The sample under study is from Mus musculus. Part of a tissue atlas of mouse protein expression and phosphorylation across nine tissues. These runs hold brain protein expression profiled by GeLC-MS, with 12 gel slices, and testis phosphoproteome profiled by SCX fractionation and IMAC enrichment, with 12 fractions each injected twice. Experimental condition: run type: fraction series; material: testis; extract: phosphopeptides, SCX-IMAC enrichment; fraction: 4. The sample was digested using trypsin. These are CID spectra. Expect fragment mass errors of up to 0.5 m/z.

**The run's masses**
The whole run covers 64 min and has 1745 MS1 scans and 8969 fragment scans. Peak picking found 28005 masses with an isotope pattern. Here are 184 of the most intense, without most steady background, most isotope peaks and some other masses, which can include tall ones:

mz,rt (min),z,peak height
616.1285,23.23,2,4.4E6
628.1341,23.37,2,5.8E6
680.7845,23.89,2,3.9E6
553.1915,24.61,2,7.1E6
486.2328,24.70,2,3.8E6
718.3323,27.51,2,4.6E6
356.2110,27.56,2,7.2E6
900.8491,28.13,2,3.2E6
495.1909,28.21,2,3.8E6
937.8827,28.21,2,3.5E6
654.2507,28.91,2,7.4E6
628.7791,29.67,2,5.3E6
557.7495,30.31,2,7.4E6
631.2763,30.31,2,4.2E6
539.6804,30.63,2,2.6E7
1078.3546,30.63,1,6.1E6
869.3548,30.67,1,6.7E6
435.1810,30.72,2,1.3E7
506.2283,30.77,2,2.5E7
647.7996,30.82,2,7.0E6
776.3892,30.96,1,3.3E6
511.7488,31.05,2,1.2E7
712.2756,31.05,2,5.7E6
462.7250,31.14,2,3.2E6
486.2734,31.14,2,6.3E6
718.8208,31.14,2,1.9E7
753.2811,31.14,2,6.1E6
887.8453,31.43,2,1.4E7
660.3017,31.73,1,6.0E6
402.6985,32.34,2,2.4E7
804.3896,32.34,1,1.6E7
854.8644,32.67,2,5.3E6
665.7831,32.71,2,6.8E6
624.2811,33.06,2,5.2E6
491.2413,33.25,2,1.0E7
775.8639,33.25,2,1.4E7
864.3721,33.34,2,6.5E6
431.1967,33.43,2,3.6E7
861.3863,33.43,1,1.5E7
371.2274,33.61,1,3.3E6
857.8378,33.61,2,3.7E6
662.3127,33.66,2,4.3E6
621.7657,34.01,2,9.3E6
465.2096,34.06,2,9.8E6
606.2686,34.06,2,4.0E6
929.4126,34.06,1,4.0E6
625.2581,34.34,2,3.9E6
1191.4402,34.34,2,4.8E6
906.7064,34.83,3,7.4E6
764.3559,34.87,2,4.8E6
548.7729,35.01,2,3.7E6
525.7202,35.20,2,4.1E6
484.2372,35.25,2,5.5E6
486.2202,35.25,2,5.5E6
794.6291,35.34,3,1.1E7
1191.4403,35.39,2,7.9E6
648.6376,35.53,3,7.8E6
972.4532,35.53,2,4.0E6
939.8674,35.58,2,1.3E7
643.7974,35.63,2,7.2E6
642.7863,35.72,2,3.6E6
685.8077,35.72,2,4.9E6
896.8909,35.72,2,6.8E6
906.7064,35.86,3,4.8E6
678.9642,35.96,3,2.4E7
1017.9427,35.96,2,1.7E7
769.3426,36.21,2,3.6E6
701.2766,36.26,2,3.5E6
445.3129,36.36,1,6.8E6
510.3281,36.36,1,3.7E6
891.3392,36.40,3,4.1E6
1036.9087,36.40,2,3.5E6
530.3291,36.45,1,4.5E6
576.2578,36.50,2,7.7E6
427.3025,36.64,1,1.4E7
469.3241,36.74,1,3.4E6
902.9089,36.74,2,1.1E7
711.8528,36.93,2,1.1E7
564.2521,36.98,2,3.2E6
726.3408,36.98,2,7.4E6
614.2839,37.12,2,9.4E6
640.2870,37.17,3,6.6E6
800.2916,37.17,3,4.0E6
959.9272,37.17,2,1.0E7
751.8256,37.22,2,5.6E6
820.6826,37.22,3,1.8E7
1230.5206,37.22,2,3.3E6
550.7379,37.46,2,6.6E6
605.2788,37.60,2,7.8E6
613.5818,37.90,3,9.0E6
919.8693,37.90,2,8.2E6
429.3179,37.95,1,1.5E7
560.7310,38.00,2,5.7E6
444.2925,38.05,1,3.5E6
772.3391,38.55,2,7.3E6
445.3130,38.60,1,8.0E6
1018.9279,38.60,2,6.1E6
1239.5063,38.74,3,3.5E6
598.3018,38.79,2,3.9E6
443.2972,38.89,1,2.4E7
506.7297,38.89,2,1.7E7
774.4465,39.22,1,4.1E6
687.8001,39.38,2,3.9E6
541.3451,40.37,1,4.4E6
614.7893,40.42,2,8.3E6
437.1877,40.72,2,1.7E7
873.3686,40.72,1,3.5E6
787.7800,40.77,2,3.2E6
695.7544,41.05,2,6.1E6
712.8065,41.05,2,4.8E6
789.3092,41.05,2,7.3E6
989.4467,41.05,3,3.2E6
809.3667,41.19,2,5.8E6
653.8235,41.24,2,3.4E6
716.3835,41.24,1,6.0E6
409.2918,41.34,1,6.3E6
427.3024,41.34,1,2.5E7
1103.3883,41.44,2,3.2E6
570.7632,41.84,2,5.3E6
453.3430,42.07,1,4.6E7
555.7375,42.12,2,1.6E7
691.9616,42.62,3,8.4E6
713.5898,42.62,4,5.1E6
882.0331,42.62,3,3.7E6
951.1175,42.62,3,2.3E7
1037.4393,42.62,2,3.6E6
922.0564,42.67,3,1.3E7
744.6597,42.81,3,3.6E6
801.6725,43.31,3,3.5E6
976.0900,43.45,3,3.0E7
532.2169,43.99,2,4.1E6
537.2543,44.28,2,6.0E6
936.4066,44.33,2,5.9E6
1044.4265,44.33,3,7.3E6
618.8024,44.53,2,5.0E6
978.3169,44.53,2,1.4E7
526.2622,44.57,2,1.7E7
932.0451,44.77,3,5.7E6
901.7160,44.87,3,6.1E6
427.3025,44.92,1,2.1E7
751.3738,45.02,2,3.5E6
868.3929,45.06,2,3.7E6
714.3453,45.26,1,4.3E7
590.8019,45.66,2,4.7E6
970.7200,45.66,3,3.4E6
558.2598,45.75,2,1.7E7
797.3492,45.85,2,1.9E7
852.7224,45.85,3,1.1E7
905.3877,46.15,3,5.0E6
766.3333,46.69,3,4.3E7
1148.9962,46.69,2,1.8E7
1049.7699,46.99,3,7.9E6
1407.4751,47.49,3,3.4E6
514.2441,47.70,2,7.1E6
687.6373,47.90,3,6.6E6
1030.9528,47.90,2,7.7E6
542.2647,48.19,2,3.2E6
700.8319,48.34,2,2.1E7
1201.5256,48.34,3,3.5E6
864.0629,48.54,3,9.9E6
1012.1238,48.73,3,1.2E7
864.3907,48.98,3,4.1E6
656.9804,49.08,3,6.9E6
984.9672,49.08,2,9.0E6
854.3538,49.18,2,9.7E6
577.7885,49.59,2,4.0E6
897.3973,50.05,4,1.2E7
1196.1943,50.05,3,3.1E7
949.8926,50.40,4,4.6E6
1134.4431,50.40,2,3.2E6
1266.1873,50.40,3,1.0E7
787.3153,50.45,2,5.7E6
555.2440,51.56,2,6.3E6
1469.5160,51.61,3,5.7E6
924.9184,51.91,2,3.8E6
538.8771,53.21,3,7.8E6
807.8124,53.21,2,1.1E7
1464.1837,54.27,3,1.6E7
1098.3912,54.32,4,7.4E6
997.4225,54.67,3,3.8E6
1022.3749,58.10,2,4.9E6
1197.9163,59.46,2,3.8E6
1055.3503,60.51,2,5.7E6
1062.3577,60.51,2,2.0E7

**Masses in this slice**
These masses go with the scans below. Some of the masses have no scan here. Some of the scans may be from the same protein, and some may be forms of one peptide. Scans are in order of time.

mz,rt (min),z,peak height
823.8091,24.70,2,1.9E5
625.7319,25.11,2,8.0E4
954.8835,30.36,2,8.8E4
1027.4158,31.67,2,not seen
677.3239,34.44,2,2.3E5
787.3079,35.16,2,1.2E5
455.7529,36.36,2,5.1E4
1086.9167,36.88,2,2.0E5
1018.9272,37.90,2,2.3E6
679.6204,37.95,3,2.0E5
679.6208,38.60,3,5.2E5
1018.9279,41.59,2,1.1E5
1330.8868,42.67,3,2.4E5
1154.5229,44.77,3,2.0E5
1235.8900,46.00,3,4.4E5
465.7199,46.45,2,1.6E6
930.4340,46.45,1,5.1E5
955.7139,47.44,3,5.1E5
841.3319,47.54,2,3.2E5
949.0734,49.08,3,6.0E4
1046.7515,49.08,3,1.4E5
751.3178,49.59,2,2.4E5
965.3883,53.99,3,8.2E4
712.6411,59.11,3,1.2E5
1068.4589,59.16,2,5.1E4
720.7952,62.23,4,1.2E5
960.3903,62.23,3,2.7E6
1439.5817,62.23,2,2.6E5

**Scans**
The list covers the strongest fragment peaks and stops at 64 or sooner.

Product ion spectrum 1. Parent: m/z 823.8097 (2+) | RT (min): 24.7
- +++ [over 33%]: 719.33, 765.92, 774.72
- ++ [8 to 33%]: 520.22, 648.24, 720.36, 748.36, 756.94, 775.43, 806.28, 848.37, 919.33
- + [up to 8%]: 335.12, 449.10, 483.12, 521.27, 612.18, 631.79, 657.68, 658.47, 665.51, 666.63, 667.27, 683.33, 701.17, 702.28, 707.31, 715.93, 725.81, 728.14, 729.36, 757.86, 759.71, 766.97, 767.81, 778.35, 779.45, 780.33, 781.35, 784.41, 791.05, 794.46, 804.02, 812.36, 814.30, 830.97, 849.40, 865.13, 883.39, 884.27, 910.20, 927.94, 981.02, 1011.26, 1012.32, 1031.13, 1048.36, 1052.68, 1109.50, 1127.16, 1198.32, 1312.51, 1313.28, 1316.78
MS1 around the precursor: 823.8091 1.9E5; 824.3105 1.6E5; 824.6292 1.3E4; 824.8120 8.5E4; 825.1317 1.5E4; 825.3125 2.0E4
Putative peptide: TDSS[+79.9663]QEAEAQANC[+57.0215]R
How sure: 50%
Next best: TDS[+79.9663]SQEAEAQANC[+57.0215]R - 45%
These differ only in where the modification sits.
Source protein: Exportin-5 (Xpo5, Q924C1)
Assignments (best match): y2 335.12, y3 449.10, y4 520.22, y5 648.24, y6 719.33, y7 848.37, y8 919.33, y9 1048.36, b6 728.14, b11 1198.32, b12 1312.51, b7-H3PO4 701.17, b8-H2O 910.20, parent-H3PO4^2 774.72, y4+i 521.27, y6+i 720.36, y7+i 849.40

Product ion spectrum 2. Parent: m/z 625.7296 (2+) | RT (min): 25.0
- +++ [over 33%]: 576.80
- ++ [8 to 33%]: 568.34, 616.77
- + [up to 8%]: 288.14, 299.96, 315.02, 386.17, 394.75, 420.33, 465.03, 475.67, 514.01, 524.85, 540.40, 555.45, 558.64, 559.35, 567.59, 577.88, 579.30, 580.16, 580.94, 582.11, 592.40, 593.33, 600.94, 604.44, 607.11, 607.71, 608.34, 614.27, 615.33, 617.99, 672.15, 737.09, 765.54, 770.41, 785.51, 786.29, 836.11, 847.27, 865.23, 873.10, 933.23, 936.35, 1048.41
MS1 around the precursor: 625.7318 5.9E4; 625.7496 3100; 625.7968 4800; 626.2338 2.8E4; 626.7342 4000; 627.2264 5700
Putative peptide: DSDFNGTKAS[+79.9663]E
How sure: 99%
Source protein: Myosin-11 (Myh11, O08638)
Assignments: y4 514.01, y6 672.15, y7 786.29, y10^2 568.34, b4 465.03, b7 737.09, b8 865.23, b9 936.35, y3-H3PO4 288.14, y10-H2O^2 559.35, parent-H3PO4^2 576.80, parent-H2O^2 616.77

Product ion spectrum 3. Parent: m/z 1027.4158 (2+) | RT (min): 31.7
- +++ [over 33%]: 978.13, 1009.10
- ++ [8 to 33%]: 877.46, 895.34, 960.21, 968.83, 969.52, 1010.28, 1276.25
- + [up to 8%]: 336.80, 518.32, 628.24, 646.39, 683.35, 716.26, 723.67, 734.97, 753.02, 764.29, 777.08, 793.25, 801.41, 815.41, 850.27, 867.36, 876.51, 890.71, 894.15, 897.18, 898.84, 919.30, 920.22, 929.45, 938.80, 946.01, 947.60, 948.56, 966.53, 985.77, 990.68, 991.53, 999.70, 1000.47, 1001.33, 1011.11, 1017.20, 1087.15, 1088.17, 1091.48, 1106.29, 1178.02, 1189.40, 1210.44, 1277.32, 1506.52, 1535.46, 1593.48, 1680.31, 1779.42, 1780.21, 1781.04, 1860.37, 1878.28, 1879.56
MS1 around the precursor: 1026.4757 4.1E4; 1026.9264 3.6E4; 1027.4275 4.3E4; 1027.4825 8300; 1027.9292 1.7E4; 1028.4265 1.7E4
Putative peptide: SATLSSTESTAS[+79.9663]GM[+15.9949]QDEVR selected as M+1
How sure: 90%
Source protein: A-kinase anchor protein 12 (Akap12, Q9WTQ5)
Assignments: y6 793.25, y7 850.27, y8 1017.20, y10 1189.40, y11 1276.25, y13 1506.52, y14 1593.48, b15 1535.46, b17 1779.42, y5-H2O 628.24, y8-H3PO4 919.30, y10-H3PO4 1091.48, y17-H3PO4^2 898.84, parent-H3PO4^2 978.13, y11+i 1277.32

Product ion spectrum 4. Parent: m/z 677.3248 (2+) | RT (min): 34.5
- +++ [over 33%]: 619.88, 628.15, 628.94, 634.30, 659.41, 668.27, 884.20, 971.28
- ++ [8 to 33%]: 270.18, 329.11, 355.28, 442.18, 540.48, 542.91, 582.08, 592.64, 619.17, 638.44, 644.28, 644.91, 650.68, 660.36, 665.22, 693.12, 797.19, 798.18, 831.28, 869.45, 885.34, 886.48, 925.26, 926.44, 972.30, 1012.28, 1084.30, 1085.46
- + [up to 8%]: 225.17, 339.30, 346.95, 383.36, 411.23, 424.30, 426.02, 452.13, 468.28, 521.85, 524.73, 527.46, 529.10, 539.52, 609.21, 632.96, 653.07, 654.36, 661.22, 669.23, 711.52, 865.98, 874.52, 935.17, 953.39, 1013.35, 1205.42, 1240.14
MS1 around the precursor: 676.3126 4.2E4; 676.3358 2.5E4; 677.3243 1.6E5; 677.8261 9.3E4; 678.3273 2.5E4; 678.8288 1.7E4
Putative peptide: LGVLSSSQNGS[+79.9663]PK
How sure: 99%
Source protein: Polyhomeotic-like protein 3 (Phc3, Q8CHP6)
Assignments: y3 411.23, y4 468.28, y5 582.08, y7 797.19, y8 884.20, y9 971.28, y10 1084.30, y10^2 542.91, y11^2 592.64, b3 270.18, b7 644.28, y6-NH3 693.12, y9-H2O 953.39, b5-H2O 452.13, b10-NH3 926.44, b11-H3PO4 1012.28, a5 442.18, parent-H3PO4^2 628.15, parent-H2O^2 668.27, y8+i 885.34, y9+i 972.30, b11-H3PO4+i 1013.35

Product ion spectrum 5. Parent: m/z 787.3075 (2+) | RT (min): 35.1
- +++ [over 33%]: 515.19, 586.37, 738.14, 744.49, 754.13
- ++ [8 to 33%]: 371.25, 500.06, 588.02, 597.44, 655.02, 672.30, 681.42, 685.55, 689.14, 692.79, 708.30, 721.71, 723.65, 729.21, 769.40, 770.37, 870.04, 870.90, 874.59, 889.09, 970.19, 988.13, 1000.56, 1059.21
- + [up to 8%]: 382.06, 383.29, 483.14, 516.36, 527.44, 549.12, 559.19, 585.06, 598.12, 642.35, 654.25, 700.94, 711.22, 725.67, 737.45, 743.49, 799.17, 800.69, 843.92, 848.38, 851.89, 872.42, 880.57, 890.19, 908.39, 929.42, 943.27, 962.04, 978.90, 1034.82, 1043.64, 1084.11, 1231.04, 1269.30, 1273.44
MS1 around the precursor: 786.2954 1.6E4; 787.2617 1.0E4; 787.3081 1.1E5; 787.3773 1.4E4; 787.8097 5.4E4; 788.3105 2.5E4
Putative peptide: SC[+57.0215]S[+79.9663]DDEDVAPLSAK
How sure: 50%
Next best: S[+79.9663]C[+57.0215]SDDEDVAPLSAK - 50%
These differ only in where the modification sits.
Source protein: Family with sequence homology 193, member A (Fam193a, A0A0J9YTZ5)
Assignments (best match): y5 515.19, y6 586.37, y9 929.42, b7 889.09, b8 988.13, b9 1059.21, b11 1269.30, b8-H3PO4 890.19, b8-H2O 970.19, parent-H3PO4^2 738.14, y5+i 516.36

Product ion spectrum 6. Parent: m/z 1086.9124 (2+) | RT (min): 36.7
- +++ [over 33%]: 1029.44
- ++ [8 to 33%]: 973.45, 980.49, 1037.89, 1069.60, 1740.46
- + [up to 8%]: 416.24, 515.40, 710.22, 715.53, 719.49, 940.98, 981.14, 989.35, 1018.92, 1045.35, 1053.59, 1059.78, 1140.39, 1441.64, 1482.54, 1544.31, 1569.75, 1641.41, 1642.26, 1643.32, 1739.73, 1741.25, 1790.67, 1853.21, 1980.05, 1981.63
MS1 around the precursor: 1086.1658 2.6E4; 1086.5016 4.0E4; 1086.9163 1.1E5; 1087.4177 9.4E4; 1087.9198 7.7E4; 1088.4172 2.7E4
Putative peptide: unknown

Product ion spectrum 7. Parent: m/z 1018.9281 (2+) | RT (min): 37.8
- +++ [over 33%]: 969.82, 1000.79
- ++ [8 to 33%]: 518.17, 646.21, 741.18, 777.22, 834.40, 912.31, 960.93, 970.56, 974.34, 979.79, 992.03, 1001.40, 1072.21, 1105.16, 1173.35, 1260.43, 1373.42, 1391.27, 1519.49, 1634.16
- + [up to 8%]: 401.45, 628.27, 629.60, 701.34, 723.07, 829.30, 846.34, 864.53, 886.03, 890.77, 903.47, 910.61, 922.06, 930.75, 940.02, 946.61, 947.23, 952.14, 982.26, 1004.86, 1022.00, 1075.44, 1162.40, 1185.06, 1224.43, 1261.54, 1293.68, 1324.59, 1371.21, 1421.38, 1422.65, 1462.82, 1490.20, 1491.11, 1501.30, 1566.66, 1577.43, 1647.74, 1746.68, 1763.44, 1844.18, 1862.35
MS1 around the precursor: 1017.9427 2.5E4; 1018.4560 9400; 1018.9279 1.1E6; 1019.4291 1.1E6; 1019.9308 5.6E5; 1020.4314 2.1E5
Putative peptide: SATLSSTESTAS[+79.9663]GMQDEVR
How sure: 98%
Source protein: A-kinase anchor protein 12 (Akap12, Q9WTQ5)
Assignments: y4 518.17, y5 646.21, y7 834.40, y8 1001.40, y9 1072.21, y10 1173.35, y14 1577.43, y17^2 940.02, b15 1519.49, b17 1763.44, y5-H2O 628.27, y8-H3PO4 903.47, y9-H3PO4 974.34, y10-H3PO4 1075.44, y15-H3PO4 1566.66, y17-H3PO4^2 890.77, y17-H2O^2 930.75, b9-H2O 846.34, b14-H2O 1373.42, b15-H3PO4 1421.38, b17-NH3 1746.68, y6 or b8 777.22, y11 or b13 1260.43, parent-H3PO4^2 969.82

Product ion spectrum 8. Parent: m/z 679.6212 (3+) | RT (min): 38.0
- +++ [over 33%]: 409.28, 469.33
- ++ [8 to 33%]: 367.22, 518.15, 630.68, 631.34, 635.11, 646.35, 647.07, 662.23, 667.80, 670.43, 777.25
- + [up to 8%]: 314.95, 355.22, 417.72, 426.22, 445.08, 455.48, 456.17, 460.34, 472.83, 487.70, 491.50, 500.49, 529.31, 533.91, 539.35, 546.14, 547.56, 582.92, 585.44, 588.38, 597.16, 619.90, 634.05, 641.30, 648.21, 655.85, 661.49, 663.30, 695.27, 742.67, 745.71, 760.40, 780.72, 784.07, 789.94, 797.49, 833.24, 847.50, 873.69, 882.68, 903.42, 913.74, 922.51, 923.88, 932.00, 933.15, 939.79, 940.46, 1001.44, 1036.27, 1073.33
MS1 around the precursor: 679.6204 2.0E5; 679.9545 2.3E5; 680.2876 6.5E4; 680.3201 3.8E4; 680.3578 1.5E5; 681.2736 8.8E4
The same neutral mass as scan 7, in a different charge state and at about the same time. The peaks in common include that scan's y4, y8 and y17^2.
Putative peptide: SATLSSTESTAS[+79.9663]GMQDEVR
How sure: 85%
Next best: SATLSSTES[+79.9663]TASGMQDEVR - 5%
These differ only in where the modification sits.
Source protein: A-kinase anchor protein 12 (Akap12, Q9WTQ5)
Assignments (best match): y4 518.15, y8 1001.44, y12^2 695.27, y13^2 745.71, y17^2 939.79, b11 1036.27, y8-H3PO4 903.42, y11^2 or b13^2 630.68, y5 or y12-H3PO4^2 646.35, y6 or b8 777.25

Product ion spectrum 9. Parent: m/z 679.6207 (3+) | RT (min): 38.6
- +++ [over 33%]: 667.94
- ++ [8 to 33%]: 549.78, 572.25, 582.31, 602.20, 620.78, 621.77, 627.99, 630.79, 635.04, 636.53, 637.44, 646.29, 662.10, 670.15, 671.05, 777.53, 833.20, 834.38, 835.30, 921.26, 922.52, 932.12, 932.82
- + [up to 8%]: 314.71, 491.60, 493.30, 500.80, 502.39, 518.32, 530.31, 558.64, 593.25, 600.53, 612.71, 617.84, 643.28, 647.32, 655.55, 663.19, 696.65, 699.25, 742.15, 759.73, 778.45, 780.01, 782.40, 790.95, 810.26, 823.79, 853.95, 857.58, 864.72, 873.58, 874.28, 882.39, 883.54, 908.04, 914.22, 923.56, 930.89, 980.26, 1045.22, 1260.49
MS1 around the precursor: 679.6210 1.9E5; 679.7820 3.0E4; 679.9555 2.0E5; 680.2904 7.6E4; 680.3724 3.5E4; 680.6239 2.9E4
Putative peptide: S[+79.9663]ATLSSTESTASGMQDEVR
How sure: 40%
Next best: SATLS[+79.9663]STESTASGMQDEVR - 20%; SAT[+79.9663]LSSTESTASGMQDEVR - 10%; SATLSS[+79.9663]TESTASGMQDEVR - 10%; another sequence or form - 20%
These differ only in where the modification sits.
Source protein: A-kinase anchor protein 12 (Akap12, Q9WTQ5), if the peptide is right
Assignments (best match): y4 518.32, y5 646.29, y6 777.53, y7 834.38, y8 921.26, y12^2 655.55, b12^2 602.20, b13 1260.49, b13^2 630.79, b17^2 882.39, b18^2 932.12, b11-H2O^2 549.78, b13-H2O^2 621.77, b17-H3PO4^2 833.20, y7+i 835.30

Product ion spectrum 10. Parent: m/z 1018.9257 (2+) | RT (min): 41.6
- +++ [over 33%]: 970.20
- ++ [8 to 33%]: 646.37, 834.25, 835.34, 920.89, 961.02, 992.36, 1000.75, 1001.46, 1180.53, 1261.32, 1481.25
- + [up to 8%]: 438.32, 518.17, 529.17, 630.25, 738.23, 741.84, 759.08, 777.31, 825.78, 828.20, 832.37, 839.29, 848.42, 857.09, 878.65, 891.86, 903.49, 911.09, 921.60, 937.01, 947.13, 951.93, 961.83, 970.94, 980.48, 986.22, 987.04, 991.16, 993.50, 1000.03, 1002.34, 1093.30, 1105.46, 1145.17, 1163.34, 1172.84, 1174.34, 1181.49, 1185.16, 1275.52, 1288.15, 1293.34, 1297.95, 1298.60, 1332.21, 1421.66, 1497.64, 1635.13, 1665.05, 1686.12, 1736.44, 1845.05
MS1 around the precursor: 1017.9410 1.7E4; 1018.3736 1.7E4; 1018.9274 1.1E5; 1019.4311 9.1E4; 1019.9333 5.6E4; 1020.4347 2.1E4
Putative peptide: SATLS[+79.9663]STESTASGMQDEVR
How sure: 35%
Next best: S[+79.9663]ATLSSTESTASGMQDEVR - 30%; SAT[+79.9663]LSSTESTASGMQDEVR - 20%; SATLSS[+79.9663]TESTASGMQDEVR - 10%
These differ only in where the modification sits.
Source protein: A-kinase anchor protein 12 (Akap12, Q9WTQ5)
Assignments (best match): y4 518.17, y5 646.37, y6 777.31, y7 834.25, y8 921.60, y9 992.36, y11 1180.53, y14 1497.64, y8-H2O 903.49, b6-H3PO4 529.17, b7-H3PO4 630.25, b8-H2O 839.29, b12-H3PO4 1105.46, b15-H3PO4 1421.66, parent-H3PO4^2 970.20, y9+i 993.50, y11+i 1181.49

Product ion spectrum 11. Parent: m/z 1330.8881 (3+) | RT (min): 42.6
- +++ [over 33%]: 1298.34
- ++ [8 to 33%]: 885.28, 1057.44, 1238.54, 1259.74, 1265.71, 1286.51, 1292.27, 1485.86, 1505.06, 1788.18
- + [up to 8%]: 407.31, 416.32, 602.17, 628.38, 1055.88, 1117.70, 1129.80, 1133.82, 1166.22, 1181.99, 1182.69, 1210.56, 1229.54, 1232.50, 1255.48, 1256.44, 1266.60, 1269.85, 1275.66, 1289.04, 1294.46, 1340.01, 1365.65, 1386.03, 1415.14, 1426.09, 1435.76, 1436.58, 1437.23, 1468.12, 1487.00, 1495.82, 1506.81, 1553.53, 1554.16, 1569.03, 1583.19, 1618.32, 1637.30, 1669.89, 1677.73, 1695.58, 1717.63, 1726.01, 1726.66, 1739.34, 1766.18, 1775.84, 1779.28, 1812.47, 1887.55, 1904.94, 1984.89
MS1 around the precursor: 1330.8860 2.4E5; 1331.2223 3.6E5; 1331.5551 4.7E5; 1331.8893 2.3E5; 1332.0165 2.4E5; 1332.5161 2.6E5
Putative peptide: SPEQPAES[+79.9663]DT[+79.9663]PSELELSGHGPAAEASGAAGDPADADPATK
How sure: 30%
Next best: SPEQPAESDT[+79.9663]PS[+79.9663]ELELSGHGPAAEASGAAGDPADADPATK - 15%; S[+79.9663]PEQPAESDT[+79.9663]PSELELSGHGPAAEASGAAGDPADADPATK - 15%; SPEQPAES[+79.9663]DTPS[+79.9663]ELELSGHGPAAEASGAAGDPADADPATK - 10%; another sequence or form - 30%
These differ only in where the modification sits.
Source protein: A-kinase anchor protein 12 (Akap12, Q9WTQ5), if the peptide is right
Assignments (best match): y4 416.32, y6 602.17, y9 885.28, y11 1057.44, y14 1256.44, y25^2 1117.70, y26^2 1181.99, y31^2 1485.86, b24^2 1289.04, y35-H3PO4^2 1677.73, b20-H3PO4^2 1055.88, b25-H3PO4^2 1275.66, b31-H3PO4^2 1505.06, b36-H3PO4^2 1739.34, y27^2 or y14-H2O 1238.54, b36^2 or b37-H3PO4^2 1788.18, parent-H3PO4^3 1298.34

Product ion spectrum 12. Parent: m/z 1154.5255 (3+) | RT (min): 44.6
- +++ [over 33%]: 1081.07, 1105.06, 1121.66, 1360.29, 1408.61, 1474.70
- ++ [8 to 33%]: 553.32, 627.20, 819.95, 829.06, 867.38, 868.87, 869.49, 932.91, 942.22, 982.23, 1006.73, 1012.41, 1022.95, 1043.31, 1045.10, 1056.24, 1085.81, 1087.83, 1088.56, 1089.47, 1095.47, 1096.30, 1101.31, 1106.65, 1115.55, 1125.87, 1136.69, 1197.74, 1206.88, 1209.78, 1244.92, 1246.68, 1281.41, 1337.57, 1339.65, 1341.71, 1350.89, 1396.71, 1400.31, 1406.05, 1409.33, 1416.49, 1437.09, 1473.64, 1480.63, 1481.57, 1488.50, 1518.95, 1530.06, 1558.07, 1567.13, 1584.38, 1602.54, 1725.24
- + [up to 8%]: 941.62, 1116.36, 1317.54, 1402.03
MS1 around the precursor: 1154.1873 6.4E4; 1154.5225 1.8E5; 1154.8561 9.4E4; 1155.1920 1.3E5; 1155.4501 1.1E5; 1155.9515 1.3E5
Putative peptide: EQAGQMPETAAGEPTPEPPRTSS[+79.9663]PTS[+79.9663]LPPLAR selected as M+1
How sure: 30%
Next best: EQAGQMPETAAGEPTPEPPRTS[+79.9663]S[+79.9663]PTSLPPLAR selected as M+1 - 25%; EQAGQMPETAAGEPTPEPPRTS[+79.9663]SPTS[+79.9663]LPPLAR selected as M+1 - 15%; EQAGQMPETAAGEPTPEPPRTSS[+79.9663]PT[+79.9663]SLPPLAR selected as M+1 - 10%; another sequence or form - 20%
These differ only in where the modification sits.
Source protein: Eukaryotic translation initiation factor 4 gamma 3 (Eif4g3, Q80XI3), if the peptide is right
Assignments (best match): y5 553.32, y15^2 868.87, y17^2 982.23, y19^2 1081.07, y22^2 1209.78, y25^2 1360.29, y26^2 1408.61, y29^2 1567.13, y29^3 1045.10, y30^2 1602.54, b10 1043.31, b21^2 1088.56, y20-H2O^2 1136.69, y24-H3PO4^2 1246.68, b6-H2O 627.20, b15-H2O 1480.63, parent-H3PO4^3 1121.66, b15-H2O+i 1481.57

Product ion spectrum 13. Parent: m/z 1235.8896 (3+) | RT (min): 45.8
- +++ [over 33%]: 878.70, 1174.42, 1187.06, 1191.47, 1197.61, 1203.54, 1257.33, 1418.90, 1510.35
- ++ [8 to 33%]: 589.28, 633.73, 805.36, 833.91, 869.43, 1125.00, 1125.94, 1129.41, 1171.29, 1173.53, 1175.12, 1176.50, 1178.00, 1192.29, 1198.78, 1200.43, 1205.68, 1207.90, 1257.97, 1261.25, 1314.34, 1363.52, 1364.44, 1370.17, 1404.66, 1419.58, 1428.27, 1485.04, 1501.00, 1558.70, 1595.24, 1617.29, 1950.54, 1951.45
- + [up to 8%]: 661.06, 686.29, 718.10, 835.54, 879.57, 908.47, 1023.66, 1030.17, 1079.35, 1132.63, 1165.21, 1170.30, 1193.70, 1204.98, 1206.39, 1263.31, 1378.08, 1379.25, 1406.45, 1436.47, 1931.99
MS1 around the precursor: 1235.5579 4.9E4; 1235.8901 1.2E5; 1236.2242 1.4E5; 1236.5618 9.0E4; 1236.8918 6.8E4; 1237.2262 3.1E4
Putative peptide: YETASDAIEVIS[+79.9663]PASS[+79.9663]PAPPQEKPQAYQPDMVK selected as M+1
How sure: 45%
Next best: YETASDAIEVIS[+79.9663]PASS[+79.9663]PAPPQ[+0.9840]EKPQAYQPDMVK - 15%; YETASDAIEVIS[+79.9663]PAS[+79.9663]SPAPPQEKPQAYQPDMVK selected as M+1 - 10%; YETASDAIEVIS[+79.9663]PASS[+79.9663]PAPPQEKPQ[+0.9840]AYQPDMVK - 5%; another sequence or form - 25%
Source protein: Nuclear receptor corepressor 1 (Ncor1, Q60974), if the peptide is right
Assignments (best match): y5 589.28, y10 1176.50, y15^2 878.70, y20^2 1125.00, y21^2 1173.53, y22^2 1257.33, y24^2 1363.52, y25-H2O^2 1418.90, b11-H2O 1174.42, b20-H3PO4^2 1023.66, b26-H3PO4^2 1364.44, b28^2 or b29-H3PO4^2 1558.70

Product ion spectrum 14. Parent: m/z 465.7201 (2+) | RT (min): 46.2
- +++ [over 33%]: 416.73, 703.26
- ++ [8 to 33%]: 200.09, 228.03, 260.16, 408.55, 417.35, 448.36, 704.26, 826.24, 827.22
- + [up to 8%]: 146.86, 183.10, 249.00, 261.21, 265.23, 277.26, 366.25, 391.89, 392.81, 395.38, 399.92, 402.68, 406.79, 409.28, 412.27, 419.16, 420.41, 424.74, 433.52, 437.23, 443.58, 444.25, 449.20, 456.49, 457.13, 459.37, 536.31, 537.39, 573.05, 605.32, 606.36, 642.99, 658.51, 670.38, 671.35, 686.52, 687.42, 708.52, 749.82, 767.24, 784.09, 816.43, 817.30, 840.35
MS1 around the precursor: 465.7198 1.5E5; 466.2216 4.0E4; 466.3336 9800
Putative peptide: NLS[+79.9663]FEIK
How sure: 85%
Next best: another sequence or form - 15%
Source protein: Tyrosine-protein phosphatase non-receptor type 12 (Ptpn12, P35831)
Assignments: y2 260.16, y4 536.31, y5 703.26, y6 816.43, y6^2 408.55, b2 228.03, b5 671.35, y5-H3PO4 605.32, b4-H3PO4 444.25, b5-H3PO4 573.05, a2 200.09, parent-H3PO4^2 416.73, y4+i 537.39, y5-H3PO4+i 606.36, y5+i 704.26, y6+i 817.30

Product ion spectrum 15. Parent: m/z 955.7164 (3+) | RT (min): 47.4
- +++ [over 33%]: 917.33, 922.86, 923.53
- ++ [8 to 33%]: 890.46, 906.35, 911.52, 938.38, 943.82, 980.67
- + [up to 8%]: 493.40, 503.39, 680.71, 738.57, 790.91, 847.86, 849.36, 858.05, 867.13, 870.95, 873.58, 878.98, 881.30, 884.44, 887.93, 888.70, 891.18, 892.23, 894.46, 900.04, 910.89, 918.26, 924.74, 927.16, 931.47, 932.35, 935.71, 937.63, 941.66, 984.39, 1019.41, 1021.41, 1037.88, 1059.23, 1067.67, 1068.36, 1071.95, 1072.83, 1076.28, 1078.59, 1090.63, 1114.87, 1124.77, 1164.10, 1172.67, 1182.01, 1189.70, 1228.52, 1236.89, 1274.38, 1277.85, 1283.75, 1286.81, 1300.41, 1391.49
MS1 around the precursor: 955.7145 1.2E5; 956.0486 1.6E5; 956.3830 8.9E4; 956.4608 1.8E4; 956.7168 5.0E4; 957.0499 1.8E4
Putative peptide: APLSFTNPLHS[+79.9663]DDS[+79.9663]DSDGGSSDGAVTR
How sure: 50%
Next best: APLSFTNPLHS[+79.9663]DDSDS[+79.9663]DGGSSDGAVTR - 25%; APLSFTNPLHSDDS[+79.9663]DS[+79.9663]DGGSSDGAVTR - 5%; another sequence or form - 20%
These differ only in where the modification sits.
Source protein: Tyrosine-protein phosphatase non-receptor type 12 (Ptpn12, P35831)
Assignments (best match): y5 503.39, y9 849.36, y10 906.35, y11 1021.41, b10 1078.59, b17^2 980.67, b22^2 1182.01, b11-NH3 1228.52, b17-H3PO4^2 931.47

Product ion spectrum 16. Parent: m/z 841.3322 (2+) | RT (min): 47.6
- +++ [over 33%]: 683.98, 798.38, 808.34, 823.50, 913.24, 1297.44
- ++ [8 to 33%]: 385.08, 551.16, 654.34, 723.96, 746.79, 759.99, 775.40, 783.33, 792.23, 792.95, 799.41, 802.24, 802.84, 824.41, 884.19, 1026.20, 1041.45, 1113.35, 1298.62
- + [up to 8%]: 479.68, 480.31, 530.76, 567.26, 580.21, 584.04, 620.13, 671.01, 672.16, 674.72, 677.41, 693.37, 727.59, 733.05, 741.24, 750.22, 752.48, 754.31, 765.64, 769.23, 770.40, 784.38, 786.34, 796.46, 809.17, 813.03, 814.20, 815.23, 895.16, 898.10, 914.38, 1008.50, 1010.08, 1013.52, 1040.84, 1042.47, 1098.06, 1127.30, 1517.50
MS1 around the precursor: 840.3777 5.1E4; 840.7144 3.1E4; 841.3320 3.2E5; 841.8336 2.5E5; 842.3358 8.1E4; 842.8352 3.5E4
Putative peptide: GC[+57.0215]S[+79.9663]PSSLDGSSSFWK
How sure: 95%
Source protein: Protein TASOR 2 (Tasor2, Q5DTT3)
Assignments: y3 480.31, y4 567.26, y5 654.34, y6 741.24, y7 798.38, y8 913.24, y9 1026.20, y10 1113.35, y12 1297.44, b3 385.08, b7 769.23, b8 884.19, y8-H2O 895.16, y9-H2O 1008.50, y13-H3PO4^2 683.98, b5-H2O 551.16, b7-H3PO4 671.01, b8-H3PO4 786.34, b10-H2O 1010.08, b14-H2O 1517.50, parent-H3PO4^2 792.23, y7+i 799.41, y8+i 914.38, y12+i 1298.62

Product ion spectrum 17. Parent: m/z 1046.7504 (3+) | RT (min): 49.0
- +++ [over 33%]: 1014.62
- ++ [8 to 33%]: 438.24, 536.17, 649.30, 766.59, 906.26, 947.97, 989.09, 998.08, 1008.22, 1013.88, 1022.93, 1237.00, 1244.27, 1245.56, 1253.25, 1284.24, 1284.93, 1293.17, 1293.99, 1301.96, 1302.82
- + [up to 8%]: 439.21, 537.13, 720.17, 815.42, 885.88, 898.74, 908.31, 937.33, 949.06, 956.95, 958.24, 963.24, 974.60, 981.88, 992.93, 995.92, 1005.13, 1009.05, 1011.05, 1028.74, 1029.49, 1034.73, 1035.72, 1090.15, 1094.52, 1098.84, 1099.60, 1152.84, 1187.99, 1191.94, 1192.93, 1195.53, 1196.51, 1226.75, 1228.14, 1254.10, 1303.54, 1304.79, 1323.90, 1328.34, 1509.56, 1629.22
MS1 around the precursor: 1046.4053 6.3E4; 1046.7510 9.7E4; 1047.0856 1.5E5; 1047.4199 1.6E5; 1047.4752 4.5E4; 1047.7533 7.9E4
Putative peptide: GPC[+57.0215]FASDTTLHC[+57.0215]S[+79.9663]DGEGATSTWAIPS[+79.9663]PR
How sure: 50%
Next best: GPC[+57.0215]FAS[+79.9663]DTTLHC[+57.0215]SDGEGATSTWAIPS[+79.9663]PR - 30%; GPC[+57.0215]FASDT[+79.9663]TLHC[+57.0215]SDGEGATSTWAIPS[+79.9663]PR - 5%; GPC[+57.0215]FASDTT[+79.9663]LHC[+57.0215]SDGEGATSTWAIPS[+79.9663]PR - 5%
These differ only in where the modification sits.
Source protein: Regulator of G-protein signaling 3 (Rgs3, Q9DC04)
Assignments (best match): y4 536.17, y5 649.30, y6 720.17, y7 906.26, y9 1094.52, y10 1195.53, y14 1509.56, y23^2 1303.54, b9 937.33, b14^2 815.42, b16^2 908.31, b19^2 1022.93, b23^2 1245.56, b24^2 1301.96, y4-H3PO4 438.24, y18-H3PO4^2 995.92, b14-H3PO4^2 766.59, b19-H2O^2 1013.88, b23-H3PO4^2 1196.51, b24-H3PO4^2 1253.25, b24-H2O^2 1293.17, y4+i 537.13

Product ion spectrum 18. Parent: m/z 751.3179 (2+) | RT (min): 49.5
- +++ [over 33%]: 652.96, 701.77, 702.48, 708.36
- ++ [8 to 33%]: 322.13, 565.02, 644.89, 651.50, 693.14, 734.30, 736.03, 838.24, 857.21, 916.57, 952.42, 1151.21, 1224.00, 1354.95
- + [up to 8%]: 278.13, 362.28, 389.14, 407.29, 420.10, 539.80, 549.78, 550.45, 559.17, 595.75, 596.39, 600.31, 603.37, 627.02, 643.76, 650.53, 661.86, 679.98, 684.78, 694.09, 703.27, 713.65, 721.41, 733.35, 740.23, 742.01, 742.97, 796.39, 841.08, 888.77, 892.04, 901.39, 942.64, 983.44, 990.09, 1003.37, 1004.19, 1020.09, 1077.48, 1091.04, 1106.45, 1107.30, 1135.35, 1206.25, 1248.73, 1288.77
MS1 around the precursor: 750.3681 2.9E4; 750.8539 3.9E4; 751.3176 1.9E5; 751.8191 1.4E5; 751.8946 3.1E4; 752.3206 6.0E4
Putative peptide: [-17.0265]-QADLSFSS[+79.9663]PVEMK
How sure: 65%
Next best: [-17.0265]-QADLSFS[+79.9663]SPVEMK - 35%
These differ only in where the modification sits.
Source protein: Heterogeneous nuclear ribonucleoproteins C1/C2 (Hnrnpc, Q9Z204)
Assignments (best match): y7 857.21, y9 1091.04, b6 644.89, b11 1224.00, y10-H3PO4 1106.45, b6-H2O 627.02, b11-H2O 1206.25, parent-H3PO4^2 702.48, parent-H2O^2 742.01, y10-H3PO4+i 1107.30

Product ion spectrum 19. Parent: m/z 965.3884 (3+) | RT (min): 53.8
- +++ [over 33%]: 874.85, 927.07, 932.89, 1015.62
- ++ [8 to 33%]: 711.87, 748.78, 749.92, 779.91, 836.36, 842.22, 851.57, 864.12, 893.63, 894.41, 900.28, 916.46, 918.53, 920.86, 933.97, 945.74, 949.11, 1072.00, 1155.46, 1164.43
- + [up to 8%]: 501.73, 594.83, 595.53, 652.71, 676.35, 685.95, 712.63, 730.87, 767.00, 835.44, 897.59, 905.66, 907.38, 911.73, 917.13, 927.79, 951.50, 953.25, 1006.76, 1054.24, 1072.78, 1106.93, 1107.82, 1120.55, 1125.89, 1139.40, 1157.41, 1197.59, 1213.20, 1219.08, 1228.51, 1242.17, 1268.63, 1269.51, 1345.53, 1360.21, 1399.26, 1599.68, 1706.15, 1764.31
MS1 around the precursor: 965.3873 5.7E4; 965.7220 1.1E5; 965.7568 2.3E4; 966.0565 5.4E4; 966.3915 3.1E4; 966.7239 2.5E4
Putative peptide: S[+79.9663]SSQDS[+79.9663]LDESM[+15.9949]EAYWTELENIKR
How sure: 30%
Next best: SS[+79.9663]SQDS[+79.9663]LDESM[+15.9949]EAYWTELENIKR - 25%; SSS[+79.9663]QDS[+79.9663]LDESM[+15.9949]EAYWTELENIKR - 20%; another sequence or form - 25%
These differ only in where the modification sits.
Source protein: Rho GTPase-activating protein 18 (Arhgap18, Q8K0Q5), if the peptide is right
Assignments (best match): y9^2 594.83, y10^2 676.35, y11^2 711.87, y14^2 893.63, y16^2 1015.62, y17^2 1072.00, y18^2 1155.46, y19^2 1213.20, y19-H3PO4^2 1164.43, parent-H3PO4^3 932.89

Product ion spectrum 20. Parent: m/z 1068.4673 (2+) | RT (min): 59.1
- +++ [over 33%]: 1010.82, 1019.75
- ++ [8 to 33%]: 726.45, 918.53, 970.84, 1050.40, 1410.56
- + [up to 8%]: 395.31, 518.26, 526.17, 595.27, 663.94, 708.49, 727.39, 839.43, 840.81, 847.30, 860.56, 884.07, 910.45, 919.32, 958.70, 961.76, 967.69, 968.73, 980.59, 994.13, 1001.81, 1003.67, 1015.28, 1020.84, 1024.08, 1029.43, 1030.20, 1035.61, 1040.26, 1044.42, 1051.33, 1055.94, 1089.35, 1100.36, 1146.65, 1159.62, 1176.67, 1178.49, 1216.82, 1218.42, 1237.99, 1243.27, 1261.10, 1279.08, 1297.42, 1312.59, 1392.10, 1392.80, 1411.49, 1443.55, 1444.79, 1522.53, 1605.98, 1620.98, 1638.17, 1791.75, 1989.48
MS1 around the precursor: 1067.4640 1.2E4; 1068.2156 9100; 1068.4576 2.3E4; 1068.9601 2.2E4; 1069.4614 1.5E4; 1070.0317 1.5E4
Putative peptide: SDS[+79.9663]RS[+79.9663]PGSISYLPSFFTK
How sure: 85%
Next best: another sequence or form - 15%
Source protein: Nuclear receptor corepressor 1 (Ncor1, Q60974)
Assignments: y6 726.45, y7 839.43, y9 1089.35, y13 1443.55, y16^2 967.69, b11 1297.42, b12 1410.56, y16-H3PO4^2 918.53, b5-H3PO4 595.27, b12-H3PO4 1312.59, parent-H3PO4^2 1019.75, y6+i 727.39, b12+i 1411.49

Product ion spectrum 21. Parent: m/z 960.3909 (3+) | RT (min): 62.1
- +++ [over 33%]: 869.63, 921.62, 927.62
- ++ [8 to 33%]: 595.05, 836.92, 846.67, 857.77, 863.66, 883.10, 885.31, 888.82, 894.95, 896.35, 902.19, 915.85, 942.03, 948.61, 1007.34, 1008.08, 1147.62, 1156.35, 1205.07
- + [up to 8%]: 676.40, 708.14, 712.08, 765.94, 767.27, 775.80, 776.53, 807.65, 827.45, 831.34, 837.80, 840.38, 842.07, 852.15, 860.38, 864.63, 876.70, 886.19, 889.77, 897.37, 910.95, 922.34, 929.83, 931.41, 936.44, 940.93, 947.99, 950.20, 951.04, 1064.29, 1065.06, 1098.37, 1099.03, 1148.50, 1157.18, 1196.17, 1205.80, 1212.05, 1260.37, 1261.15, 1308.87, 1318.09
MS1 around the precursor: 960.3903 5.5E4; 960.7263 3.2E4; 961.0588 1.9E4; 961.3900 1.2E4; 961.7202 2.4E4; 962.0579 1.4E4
Putative peptide: S[+79.9663]SSQDS[+79.9663]LDESMEAYWTELENIKR selected as M+1
How sure: 30%
Next best: SS[+79.9663]SQDS[+79.9663]LDESMEAYWTELENIKR selected as M+1 - 25%; SSS[+79.9663]QDS[+79.9663]LDESMEAYWTELENIKR selected as M+1 - 15%; S[+79.9663]SS[+79.9663]QDSLDESMEAYWTELENIKR selected as M+1 - 5%; another sequence or form - 25%
These differ only in where the modification sits.
Source protein: Rho GTPase-activating protein 18 (Arhgap18, Q8K0Q5), if the peptide is right
Assignments (best match): y9^2 595.05, y11^2 712.08, y12^2 776.53, y13^2 842.07, y14^2 885.31, y15^2 950.20, y16^2 1007.34, y18^2 1147.62, y19^2 1205.07, y20^3 846.67, y19-H3PO4^2 1156.35, b7-H3PO4 767.27, b14-H2O^2 836.92, parent-H3PO4^3 927.62

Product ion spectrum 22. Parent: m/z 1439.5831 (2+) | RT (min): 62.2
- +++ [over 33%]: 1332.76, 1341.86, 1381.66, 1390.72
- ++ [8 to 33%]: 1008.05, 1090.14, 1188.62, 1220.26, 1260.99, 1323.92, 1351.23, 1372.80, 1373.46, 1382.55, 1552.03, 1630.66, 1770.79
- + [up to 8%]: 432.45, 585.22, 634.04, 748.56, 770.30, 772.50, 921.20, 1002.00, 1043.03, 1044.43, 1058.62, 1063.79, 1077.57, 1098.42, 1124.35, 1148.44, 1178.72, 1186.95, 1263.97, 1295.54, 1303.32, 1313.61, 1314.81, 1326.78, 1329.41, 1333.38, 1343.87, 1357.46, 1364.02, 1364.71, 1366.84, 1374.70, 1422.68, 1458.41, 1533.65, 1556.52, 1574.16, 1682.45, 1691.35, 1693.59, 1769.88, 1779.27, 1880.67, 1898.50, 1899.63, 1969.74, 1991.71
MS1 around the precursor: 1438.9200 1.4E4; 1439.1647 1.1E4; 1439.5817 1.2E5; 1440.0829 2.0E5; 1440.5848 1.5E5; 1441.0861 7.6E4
Putative peptide: S[+79.9663]SSQDS[+79.9663]LDESMEAYWTELENIKR
How sure: 40%
Next best: SSS[+79.9663]QDS[+79.9663]LDESMEAYWTELENIKR - 20%; SS[+79.9663]SQDS[+79.9663]LDESMEAYWTELENIKR - 10%; S[+79.9663]SS[+79.9663]QDSLDESMEAYWTELENIKR - 10%; another sequence or form - 20%
These differ only in where the modification sits.
Source protein: Rho GTPase-activating protein 18 (Arhgap18, Q8K0Q5), if the peptide is right
Assignments (best match): y6 772.50, y9 1188.62, y11 1422.68, y12 1552.03, y14 1769.88, b5 585.22, y12-H2O 1533.65, y20-H3PO4^2 1220.26, b10-H3PO4 1098.42, parent-H3PO4^2 1390.72, y14+i 1770.79

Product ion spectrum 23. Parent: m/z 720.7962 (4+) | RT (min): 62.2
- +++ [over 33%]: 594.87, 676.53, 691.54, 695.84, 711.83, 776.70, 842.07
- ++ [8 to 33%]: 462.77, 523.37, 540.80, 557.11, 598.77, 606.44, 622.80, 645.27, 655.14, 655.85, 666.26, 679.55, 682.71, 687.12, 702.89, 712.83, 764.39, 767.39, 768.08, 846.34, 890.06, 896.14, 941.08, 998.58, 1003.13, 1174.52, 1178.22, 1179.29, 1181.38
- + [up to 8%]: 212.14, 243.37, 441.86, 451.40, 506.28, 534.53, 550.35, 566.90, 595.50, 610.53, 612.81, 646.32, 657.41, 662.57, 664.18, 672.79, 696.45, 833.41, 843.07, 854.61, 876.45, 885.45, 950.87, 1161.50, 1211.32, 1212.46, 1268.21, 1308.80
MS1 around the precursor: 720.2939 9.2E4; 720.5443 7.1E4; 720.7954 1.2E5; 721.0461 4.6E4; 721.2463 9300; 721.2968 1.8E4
Putative peptide: S[+79.9663]S[+79.9663]SQDSLDESMEAYWTELENIKR selected as M+2
How sure: 15%
Next best: S[+79.9663]SS[+79.9663]QDSLDESMEAYWTELENIKR selected as M+2 - 15%; SS[+79.9663]S[+79.9663]QDSLDESMEAYWTELENIKR selected as M+2 - 15%; SS[+79.9663]SQDS[+79.9663]LDESMEAYWTELENIKR selected as M+2 - 10%; another sequence or form - 45%
These differ only in where the modification sits.
Source protein: Rho GTPase-activating protein 18 (Arhgap18, Q8K0Q5), if the peptide is right
Assignments (best match): y7^2 451.40, y9^2 594.87, y10^2 676.53, y11^2 711.83, y12^2 776.70, y13^2 842.07, y14^2 885.45, b10^2 598.77, b11^2 664.18, b13^2 764.39, y11-H2O^2 702.89, y14-H2O^2 876.45, y16-H2O^2 998.58, b10-H2O 1178.22, b11-H2O^2 655.14, b12-H3PO4^2 679.55, b15-H3PO4^2 890.06, b7-H3PO4 or y12-H2O^2 767.39, parent-H3PO4^4 695.84, b10-H2O+i 1179.29

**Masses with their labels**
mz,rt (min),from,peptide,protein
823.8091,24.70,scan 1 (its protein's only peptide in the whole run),TDSS[+79.9663]QEAEAQANC[+57.0215]R (site uncertain),Xpo5 (rests on one peptide)
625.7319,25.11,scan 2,DSDFNGTKAS[+79.9663]E,Myh11
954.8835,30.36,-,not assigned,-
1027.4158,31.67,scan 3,SATLSSTESTAS[+79.9663]GM[+15.9949]QDEVR selected as M+1,Akap12
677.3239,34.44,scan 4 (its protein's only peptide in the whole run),LGVLSSSQNGS[+79.9663]PK,Phc3 (rests on one peptide)
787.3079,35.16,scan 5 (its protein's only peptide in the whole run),SC[+57.0215]S[+79.9663]DDEDVAPLSAK (site uncertain),Fam193a (rests on one peptide)
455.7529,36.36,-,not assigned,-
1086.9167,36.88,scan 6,not assigned,-
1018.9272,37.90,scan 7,SATLSSTESTAS[+79.9663]GMQDEVR,Akap12
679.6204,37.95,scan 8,SATLSSTESTAS[+79.9663]GMQDEVR (site uncertain),Akap12
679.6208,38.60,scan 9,S[+79.9663]ATLSSTESTASGMQDEVR (only a guess),"Akap12, if the peptide is right"
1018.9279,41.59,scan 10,SATLS[+79.9663]STESTASGMQDEVR (site uncertain),Akap12
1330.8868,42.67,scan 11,SPEQPAES[+79.9663]DT[+79.9663]PSELELSGHGPAAEASGAAGDPADADPATK (only a guess),"Akap12, if the peptide is right"
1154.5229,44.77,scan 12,EQAGQMPETAAGEPTPEPPRTSS[+79.9663]PTS[+79.9663]LPPLAR selected as M+1 (only a guess),"Eif4g3, if the peptide is right"
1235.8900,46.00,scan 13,YETASDAIEVIS[+79.9663]PASS[+79.9663]PAPPQEKPQAYQPDMVK selected as M+1 (only a guess),"Ncor1, if the peptide is right"
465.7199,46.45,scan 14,NLS[+79.9663]FEIK,Ptpn12
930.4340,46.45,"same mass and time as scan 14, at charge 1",NLS[+79.9663]FEIK,Ptpn12
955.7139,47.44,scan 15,APLSFTNPLHS[+79.9663]DDS[+79.9663]DSDGGSSDGAVTR (site uncertain),Ptpn12
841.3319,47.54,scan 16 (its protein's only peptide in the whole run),GC[+57.0215]S[+79.9663]PSSLDGSSSFWK,Tasor2 (rests on one peptide)
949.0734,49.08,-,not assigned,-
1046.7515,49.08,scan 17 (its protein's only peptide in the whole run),GPC[+57.0215]FASDTTLHC[+57.0215]S[+79.9663]DGEGATSTWAIPS[+79.9663]PR (site uncertain),Rgs3 (rests on one peptide)
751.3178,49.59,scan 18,[-17.0265]-QADLSFSS[+79.9663]PVEMK (site uncertain),Hnrnpc
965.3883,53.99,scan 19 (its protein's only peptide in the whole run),S[+79.9663]SSQDS[+79.9663]LDESM[+15.9949]EAYWTELENIKR (only a guess),"Arhgap18, if the peptide is right (rests on one peptide)"
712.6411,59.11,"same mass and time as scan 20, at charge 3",SDS[+79.9663]RS[+79.9663]PGSISYLPSFFTK,Ncor1
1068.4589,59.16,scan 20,SDS[+79.9663]RS[+79.9663]PGSISYLPSFFTK,Ncor1
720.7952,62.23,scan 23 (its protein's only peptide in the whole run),S[+79.9663]S[+79.9663]SQDSLDESMEAYWTELENIKR selected as M+2 (only a guess),"Arhgap18, if the peptide is right (rests on one peptide)"
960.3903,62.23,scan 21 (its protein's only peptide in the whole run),S[+79.9663]SSQDS[+79.9663]LDESMEAYWTELENIKR selected as M+1 (only a guess),"Arhgap18, if the peptide is right (rests on one peptide)"
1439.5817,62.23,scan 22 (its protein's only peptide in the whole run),S[+79.9663]SSQDS[+79.9663]LDESMEAYWTELENIKR (only a guess),"Arhgap18, if the peptide is right (rests on one peptide)"

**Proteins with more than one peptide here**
- Scans 14 and 15: 2 peptides of Tyrosine-protein phosphatase non-receptor type 12 (Ptpn12, P35831). These scans cover residues 432-438 and 593-619 of its 775 residues.